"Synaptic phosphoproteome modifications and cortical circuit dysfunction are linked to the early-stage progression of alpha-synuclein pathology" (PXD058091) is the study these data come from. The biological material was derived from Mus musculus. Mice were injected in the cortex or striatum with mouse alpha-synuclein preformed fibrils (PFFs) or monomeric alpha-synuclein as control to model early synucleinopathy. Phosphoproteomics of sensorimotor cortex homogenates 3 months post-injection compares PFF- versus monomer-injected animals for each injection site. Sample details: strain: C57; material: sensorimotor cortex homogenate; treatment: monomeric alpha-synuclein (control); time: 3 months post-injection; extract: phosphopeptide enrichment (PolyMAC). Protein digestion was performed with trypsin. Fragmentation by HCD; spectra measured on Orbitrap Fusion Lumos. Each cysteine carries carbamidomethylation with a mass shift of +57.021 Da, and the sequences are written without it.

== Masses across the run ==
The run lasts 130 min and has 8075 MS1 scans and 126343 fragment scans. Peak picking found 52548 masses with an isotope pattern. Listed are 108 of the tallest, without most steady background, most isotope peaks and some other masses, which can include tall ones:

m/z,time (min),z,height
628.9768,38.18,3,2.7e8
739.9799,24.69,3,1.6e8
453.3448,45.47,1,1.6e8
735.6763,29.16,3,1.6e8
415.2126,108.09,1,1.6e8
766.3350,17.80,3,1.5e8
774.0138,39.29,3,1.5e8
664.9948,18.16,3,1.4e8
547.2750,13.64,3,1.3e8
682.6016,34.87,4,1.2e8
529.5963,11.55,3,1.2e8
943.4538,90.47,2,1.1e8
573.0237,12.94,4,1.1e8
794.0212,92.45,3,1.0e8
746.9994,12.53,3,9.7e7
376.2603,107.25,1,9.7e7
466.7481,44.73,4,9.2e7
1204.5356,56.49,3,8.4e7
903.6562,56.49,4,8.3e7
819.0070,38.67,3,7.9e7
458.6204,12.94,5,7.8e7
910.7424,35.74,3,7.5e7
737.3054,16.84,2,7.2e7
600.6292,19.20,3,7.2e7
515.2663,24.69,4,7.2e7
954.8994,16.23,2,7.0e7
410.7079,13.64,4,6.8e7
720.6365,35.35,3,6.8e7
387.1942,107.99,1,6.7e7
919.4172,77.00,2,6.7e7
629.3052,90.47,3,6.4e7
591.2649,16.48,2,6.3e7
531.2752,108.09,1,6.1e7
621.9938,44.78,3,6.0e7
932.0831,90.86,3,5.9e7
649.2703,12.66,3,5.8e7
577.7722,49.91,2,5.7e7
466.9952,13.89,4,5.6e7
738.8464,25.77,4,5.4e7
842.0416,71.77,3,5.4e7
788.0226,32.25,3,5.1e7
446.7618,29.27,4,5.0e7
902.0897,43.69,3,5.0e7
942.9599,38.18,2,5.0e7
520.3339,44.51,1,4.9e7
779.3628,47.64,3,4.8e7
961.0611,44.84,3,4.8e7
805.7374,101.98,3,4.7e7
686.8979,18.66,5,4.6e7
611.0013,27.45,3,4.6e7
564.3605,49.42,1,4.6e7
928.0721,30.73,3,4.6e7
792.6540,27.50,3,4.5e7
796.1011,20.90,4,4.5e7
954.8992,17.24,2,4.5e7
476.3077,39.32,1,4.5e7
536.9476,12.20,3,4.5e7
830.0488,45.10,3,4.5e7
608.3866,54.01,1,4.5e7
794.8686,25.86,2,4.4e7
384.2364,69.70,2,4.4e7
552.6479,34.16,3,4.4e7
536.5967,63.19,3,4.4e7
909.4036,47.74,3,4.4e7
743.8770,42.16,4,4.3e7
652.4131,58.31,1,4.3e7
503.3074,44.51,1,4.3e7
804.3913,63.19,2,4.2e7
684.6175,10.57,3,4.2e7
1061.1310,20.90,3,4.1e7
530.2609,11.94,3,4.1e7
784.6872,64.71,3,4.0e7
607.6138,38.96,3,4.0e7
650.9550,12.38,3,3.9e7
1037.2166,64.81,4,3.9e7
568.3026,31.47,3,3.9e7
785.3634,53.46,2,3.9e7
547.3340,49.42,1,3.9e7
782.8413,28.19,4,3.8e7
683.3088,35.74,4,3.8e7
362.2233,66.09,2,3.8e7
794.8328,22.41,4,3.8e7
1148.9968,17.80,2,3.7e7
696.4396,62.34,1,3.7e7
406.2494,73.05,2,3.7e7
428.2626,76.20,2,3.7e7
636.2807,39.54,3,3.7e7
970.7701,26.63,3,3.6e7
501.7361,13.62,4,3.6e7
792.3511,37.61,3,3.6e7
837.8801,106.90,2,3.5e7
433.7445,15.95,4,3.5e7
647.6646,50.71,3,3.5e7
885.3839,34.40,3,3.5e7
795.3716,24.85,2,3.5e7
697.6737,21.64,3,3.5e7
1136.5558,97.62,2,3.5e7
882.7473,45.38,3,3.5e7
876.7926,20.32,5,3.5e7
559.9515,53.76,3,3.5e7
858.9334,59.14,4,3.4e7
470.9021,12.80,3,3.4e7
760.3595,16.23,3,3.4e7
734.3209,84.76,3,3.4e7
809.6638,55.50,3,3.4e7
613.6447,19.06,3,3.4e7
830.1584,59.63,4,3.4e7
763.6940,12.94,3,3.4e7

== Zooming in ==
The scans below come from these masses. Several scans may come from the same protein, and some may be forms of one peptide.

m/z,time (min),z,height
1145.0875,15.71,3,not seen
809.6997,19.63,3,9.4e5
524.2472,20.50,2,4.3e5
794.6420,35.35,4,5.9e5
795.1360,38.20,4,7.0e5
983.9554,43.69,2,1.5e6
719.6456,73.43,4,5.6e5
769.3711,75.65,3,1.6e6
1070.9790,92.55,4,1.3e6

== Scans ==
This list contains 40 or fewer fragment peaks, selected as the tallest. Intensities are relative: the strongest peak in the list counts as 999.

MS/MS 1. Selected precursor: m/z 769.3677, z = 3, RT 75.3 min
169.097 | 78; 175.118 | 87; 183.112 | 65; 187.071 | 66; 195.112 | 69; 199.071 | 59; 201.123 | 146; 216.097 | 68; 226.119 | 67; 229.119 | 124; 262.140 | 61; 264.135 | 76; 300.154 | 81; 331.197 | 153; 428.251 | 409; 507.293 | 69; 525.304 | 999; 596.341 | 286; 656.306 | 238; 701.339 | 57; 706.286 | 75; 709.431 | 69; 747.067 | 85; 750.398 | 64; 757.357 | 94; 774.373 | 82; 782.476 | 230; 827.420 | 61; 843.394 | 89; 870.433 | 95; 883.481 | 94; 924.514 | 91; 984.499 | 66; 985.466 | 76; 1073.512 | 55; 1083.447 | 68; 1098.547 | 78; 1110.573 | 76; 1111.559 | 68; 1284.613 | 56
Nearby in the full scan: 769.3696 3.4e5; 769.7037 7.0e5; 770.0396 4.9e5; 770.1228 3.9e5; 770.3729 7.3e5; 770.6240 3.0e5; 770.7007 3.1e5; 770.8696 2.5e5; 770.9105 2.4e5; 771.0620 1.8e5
Interpretation: AAS(+79.97)PPSYTLDLGESQLAPPPSK
Estimated probability: 0.60
Other candidates: AASPPS(+79.97)YTLDLGESQLAPPPSK, 0.20
The fragments leave the site open.
From: Striatin-interacting proteins 2 (Strip2, Q8C9H6)
Assignments under the best match:
| m/z | ion |
|---|---|
| 331.197 | y3+ +PSK |
| 428.251 | y4+ +P |
| 525.304 | y5+ +P |
| 596.341 | y6+ +A |
| 709.431 | y7+ +L |
| 924.514 | y9+ +SQ |
| 1110.573 | y11+ +GE |
| 1083.447 | b10+ |
| 507.293 | y5-H2O+ |
| 1073.512 | y20-H2O++ |
| 656.306 | b7-H3PO4+ |
| 757.357 | b8-H3PO4+ |
| 870.433 | b9-H3PO4+ |
| 985.466 | b10-H3PO4+ |
| 1098.547 | b11-H3PO4+ |
| 1284.613 | b13-H3PO4+ |
| 169.097 | int AP |
| 187.071 | int GE |
| 195.112 | int PP |
| 201.123 | int LD-CO |
| 216.097 | int SQ |
| 229.119 | int LD |
| 300.154 | int LGE |

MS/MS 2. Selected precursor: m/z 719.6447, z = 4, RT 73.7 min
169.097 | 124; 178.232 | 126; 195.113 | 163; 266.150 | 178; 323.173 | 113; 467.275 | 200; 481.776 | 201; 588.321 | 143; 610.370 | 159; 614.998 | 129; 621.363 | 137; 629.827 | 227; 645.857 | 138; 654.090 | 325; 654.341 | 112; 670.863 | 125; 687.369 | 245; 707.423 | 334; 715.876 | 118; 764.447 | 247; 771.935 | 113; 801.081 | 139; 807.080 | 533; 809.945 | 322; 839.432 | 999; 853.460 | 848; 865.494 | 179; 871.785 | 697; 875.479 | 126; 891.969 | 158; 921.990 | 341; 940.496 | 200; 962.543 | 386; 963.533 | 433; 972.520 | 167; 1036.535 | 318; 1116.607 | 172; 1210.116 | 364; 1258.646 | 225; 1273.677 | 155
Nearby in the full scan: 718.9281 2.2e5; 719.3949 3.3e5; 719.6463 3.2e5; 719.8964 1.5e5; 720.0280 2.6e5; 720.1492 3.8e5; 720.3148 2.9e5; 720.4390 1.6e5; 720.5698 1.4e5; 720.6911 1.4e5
Interpretation: no peptide assigned

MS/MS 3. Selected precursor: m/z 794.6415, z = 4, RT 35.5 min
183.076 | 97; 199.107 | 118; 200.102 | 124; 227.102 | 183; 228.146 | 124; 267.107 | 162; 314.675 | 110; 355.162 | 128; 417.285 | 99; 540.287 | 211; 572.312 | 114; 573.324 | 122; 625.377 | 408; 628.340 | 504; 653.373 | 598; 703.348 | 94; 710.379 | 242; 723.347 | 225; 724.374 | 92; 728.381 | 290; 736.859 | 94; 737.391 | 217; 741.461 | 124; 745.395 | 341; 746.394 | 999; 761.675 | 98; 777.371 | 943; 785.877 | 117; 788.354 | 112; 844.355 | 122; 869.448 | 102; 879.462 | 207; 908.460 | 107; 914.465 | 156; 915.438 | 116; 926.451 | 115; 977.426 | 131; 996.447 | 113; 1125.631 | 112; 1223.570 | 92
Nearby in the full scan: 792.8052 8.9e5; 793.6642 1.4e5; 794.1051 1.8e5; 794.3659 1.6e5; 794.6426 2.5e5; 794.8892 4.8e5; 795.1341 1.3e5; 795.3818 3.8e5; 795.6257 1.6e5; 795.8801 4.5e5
Interpretation: ARPSQLPEQSSSAQQNGSVSDIS(+79.97)PVQAAKK
Estimated probability: 0.80
Other candidates: none found
From: Isoform 1 of Kinesin-like protein KIF2A (Kif2a, P28740-1) (or a close relative), if the peptide is right
Assignments:
| m/z | ion |
|---|---|
| 417.285 | y4+ |
| 741.461 | y7+ +PVQ |
| 908.460 | y8+ +S(+79.97) |
| 228.146 | b2+ +AR |
| 540.287 | b5+ +PSQ |
| 653.373 | b6+ +L |
| 879.462 | b8+ +PE |
| 1125.631 | y11-H3PO4+ |
| 625.377 | a6+ |

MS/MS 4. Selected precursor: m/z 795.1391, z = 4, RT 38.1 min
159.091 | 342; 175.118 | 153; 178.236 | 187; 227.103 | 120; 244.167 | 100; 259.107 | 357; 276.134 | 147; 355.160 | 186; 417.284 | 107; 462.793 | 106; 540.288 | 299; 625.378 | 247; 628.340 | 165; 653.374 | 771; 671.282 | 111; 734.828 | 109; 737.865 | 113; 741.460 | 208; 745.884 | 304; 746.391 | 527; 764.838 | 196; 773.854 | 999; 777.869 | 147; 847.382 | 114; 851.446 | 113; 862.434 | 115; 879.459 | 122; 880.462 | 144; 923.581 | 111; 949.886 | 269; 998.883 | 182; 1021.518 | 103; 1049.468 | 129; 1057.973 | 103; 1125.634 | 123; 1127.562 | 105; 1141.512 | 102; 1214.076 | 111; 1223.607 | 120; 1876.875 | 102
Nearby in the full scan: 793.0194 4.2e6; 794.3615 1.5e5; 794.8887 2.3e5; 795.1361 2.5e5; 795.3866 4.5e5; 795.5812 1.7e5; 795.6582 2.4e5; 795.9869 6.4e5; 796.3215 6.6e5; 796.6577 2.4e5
Interpretation: ARPSQLPEQSSSAQQNGSVSDIS(+79.97)PVQAAKK as its M+2 isotope
Estimated probability: 0.35
Other candidates: ARPSQLPEQSSSAQQN(+0.98)GSVS(+79.97)DISPVQAAKK as its M+1 isotope, 0.15
From: Isoform 1 of Kinesin-like protein KIF2A (Kif2a, P28740-1) (or a close relative), if the peptide is right
Assignments under the best match:
| m/z | ion |
|---|---|
| 417.284 | y4+ |
| 741.460 | y7+ +PVQ |
| 1223.607 | y11+ |
| 540.288 | b5+ |
| 653.374 | b6+ +L |
| 879.459 | b8+ +PE |
| 923.581 | y9-H3PO4+ |
| 1125.634 | y11-H3PO4+ |
| 862.434 | b8-NH3+ |
| 625.378 | a6+ |
| 355.160 | int PEQ |
| 880.462 | b8+ 13C |

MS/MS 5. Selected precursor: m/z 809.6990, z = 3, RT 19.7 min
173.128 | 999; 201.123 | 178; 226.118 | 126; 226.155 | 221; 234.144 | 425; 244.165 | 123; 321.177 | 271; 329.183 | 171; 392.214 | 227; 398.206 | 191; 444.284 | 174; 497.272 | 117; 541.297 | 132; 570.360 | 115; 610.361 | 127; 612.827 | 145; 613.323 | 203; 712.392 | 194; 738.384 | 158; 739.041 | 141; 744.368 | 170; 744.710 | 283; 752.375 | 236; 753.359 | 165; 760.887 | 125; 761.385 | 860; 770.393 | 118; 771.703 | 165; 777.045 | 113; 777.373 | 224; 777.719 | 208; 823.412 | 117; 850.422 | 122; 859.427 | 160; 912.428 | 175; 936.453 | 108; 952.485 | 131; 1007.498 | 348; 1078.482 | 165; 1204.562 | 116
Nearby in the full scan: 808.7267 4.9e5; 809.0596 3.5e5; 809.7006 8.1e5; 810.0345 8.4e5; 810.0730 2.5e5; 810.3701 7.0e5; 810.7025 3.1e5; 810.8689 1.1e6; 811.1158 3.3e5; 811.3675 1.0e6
Interpretation: SIQS(+79.97)VKTSRDAS(+79.97)PSSSSAVASSK
Estimated probability: 0.60
Other candidates: SIQSVKT(+79.97)SRDAS(+79.97)PSSSSAVASSK, 0.10; SIQSVKTS(+79.97)RDAS(+79.97)PSSSSAVASSK, 0.10
The fragments leave the site open.
From: Periphilin-1 (Pphln1, Q8K2H1), if the peptide is right
Assignments under the best match:
| m/z | ion |
|---|---|
| 234.144 | y2+ +SK |
| 321.177 | y3+ +S |
| 392.214 | y4+ +A |
| 823.412 | y9+ |
| 1007.498 | y11+ +PS |
| 201.123 | b2+ +SI |
| 329.183 | b3+ +Q |
| 753.359 | y16-H3PO4++ |
| 398.206 | b4-H3PO4+ |
| 497.272 | b5-H3PO4+ |
| 173.128 | a2+ |
| 777.045 | prec-H3PO4+++ |
| 777.373 | prec-H3PO4+++ 13C |

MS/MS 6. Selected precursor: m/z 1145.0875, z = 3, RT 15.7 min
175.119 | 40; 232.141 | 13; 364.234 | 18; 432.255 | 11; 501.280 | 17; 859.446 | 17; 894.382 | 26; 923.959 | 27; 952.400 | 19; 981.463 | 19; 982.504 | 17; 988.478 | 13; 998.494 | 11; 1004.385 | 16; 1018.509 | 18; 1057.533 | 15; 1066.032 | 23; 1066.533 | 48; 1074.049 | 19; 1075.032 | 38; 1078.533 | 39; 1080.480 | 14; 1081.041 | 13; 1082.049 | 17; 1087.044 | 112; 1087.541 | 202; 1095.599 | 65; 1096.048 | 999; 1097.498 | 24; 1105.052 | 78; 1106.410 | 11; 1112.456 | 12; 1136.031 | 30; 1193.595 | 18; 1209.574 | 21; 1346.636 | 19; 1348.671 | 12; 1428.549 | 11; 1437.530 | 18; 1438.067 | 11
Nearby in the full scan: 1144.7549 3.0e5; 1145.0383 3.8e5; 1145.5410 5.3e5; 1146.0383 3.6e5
Interpretation: no confident match

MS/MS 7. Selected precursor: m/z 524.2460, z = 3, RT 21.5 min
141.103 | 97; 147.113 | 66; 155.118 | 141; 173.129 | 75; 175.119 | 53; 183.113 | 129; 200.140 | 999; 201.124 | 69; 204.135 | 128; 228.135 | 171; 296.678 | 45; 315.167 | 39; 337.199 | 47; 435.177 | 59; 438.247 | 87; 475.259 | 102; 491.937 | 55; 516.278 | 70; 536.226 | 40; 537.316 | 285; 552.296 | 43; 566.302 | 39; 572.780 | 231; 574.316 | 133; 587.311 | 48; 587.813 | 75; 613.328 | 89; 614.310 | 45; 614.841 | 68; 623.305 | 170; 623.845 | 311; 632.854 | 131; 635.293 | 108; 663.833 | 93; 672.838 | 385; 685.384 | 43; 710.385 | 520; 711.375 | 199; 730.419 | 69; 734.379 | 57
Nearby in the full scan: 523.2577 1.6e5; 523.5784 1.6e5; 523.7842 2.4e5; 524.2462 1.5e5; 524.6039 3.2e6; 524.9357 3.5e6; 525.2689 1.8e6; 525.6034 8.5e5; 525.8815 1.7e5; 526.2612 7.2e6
Interpretation: IY(+79.97)SSDTIKSYQGK as its M+1 isotope
Estimated probability: 0.15
Other candidates: IYS(+79.97)SDTIKSYQGK as its M+1 isotope, 0.10; IYSS(+79.97)DTIKSYQGK as its M+1 isotope, 0.10
The fragments leave the site open.
From: Unconventional myosin-VI (Myo6, Q64331), if the peptide is right
Assignments under the best match:
| m/z | ion |
|---|---|
| 147.113 | y1+ +K |
| 204.135 | y2+ +G |
| 710.385 | y6+ |
| 315.167 | y3-NH3+ |

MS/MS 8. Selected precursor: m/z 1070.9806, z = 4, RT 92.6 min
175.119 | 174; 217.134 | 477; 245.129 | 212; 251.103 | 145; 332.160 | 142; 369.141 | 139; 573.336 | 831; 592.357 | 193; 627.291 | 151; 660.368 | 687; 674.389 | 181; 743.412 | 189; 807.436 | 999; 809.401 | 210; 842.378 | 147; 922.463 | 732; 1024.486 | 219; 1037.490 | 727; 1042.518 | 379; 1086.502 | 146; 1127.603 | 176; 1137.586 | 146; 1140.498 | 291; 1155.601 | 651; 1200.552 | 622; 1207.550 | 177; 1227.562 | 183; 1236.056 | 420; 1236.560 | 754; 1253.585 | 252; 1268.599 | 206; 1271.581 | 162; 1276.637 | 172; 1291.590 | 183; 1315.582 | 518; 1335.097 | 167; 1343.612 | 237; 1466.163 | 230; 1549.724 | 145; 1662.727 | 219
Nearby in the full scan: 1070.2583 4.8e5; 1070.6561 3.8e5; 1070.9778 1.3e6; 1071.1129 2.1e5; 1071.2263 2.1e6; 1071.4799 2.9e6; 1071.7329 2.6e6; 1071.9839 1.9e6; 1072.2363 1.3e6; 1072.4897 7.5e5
Interpretation: VKEFGIS(+79.97)PSDIPFSQGGGSRPDLS(+79.97)PSYDYDDFSPSITR
Estimated probability: 0.70
Other candidates: VKEFGIS(+79.97)PSDIPFSQGGGS(+79.97)RPDLSPSYDYDDFSPSITR, 0.15
The fragments leave the site open.
From: Isoform 1 of Kinesin-like protein KIF2A (Kif2a, P28740-1)
Assignments under the best match:
| m/z | ion |
|---|---|
| 175.119 | y1+ +R |
| 573.336 | y5+ |
| 660.368 | y6+ +S |
| 807.436 | y7+ +F |
| 922.463 | y8+ +D |
| 1037.490 | y9+ +D |
| 1200.552 | y10+ +Y |
| 1315.582 | y11+ +D |
| 1662.727 | y14+ +PSY |
| 674.389 | b6+ |
| 1140.498 | b10+ |
| 1253.585 | b11+ +I |
| 627.291 | b11++ |
| 1207.550 | y22-H3PO4++ |
| 1236.056 | y23-H3PO4++ |
| 1343.612 | y25-H3PO4++ |
| 743.412 | b7-H3PO4+ |
| 1042.518 | b10-H3PO4+ |
| 1155.601 | b11-H3PO4+ |
| 1236.560 | b11-NH3+ |
| 217.134 | int PF-CO |
| 245.129 | int PF |
| 251.103 | int SY |
| 332.160 | int PFS |

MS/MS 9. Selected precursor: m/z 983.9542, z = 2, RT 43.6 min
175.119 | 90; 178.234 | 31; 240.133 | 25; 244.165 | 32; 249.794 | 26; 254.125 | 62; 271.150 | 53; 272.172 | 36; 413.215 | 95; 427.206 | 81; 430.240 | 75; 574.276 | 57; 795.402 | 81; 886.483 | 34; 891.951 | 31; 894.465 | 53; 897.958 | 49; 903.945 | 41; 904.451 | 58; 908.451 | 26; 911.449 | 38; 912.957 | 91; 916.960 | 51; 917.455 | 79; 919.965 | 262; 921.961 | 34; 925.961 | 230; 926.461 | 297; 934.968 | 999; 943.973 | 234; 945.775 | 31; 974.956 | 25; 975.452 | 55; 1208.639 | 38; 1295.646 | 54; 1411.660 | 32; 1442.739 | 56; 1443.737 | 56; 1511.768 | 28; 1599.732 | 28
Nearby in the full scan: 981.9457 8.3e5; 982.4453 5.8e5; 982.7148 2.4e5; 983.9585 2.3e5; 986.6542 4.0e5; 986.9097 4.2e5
Interpretation: NRSS(+79.97)FSTNVVYTTPGTR
Estimated probability: 0.70
Other candidates: NRS(+79.97)SFSTNVVYTTPGTR, 0.30
The fragments leave the site open.
From: Adenylate cyclase type 1 (Adcy1, O88444)
Assignments under the best match:
| m/z | ion |
|---|---|
| 175.119 | y1+ +R |
| 430.240 | y4+ +PGT |
| 795.402 | y7+ +YTT |
| 894.465 | y8+ +V |
| 1208.639 | y11+ +TNV |
| 1295.646 | y12+ +S |
| 1442.739 | y13+ +F |
| 271.150 | b2+ +NR |
| 413.215 | y4-NH3+ |
| 1511.768 | y14-H3PO4+ |
| 254.125 | b2-NH3+ |
| 427.206 | b4-H3PO4+ |
| 574.276 | b5-H3PO4+ |
| 934.968 | prec-H3PO4++ |
| 974.956 | prec-H2O++ |
| 975.452 | prec-NH3++ |
| 1443.737 | y13+ 13C |

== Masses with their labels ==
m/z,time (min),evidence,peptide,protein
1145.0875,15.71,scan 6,unlabelled,-
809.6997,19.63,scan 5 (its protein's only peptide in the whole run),SIQS(+79.97)VKTSRDAS(+79.97)PSSSSAVASSK (uncertain),"Pphln1, if the peptide is right (rests on one peptide)"
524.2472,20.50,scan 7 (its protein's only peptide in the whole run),IY(+79.97)SSDTIKSYQGK as its M+1 isotope (only a guess),"Myo6, if the peptide is right (rests on one peptide)"
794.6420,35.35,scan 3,ARPSQLPEQSSSAQQNGSVSDIS(+79.97)PVQAAKK (uncertain),"Kif2a (or a close relative), if the peptide is right"
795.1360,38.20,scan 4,ARPSQLPEQSSSAQQNGSVSDIS(+79.97)PVQAAKK as its M+2 isotope (only a guess),"Kif2a (or a close relative), if the peptide is right"
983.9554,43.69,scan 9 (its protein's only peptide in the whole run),NRSS(+79.97)FSTNVVYTTPGTR (site uncertain),Adcy1 (rests on one peptide)
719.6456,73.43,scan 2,unlabelled,-
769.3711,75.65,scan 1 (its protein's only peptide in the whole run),AAS(+79.97)PPSYTLDLGESQLAPPPSK (site uncertain),Strip2 (rests on one peptide)
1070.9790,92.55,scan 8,VKEFGIS(+79.97)PSDIPFSQGGGSRPDLS(+79.97)PSYDYDDFSPSITR (site uncertain),Kif2a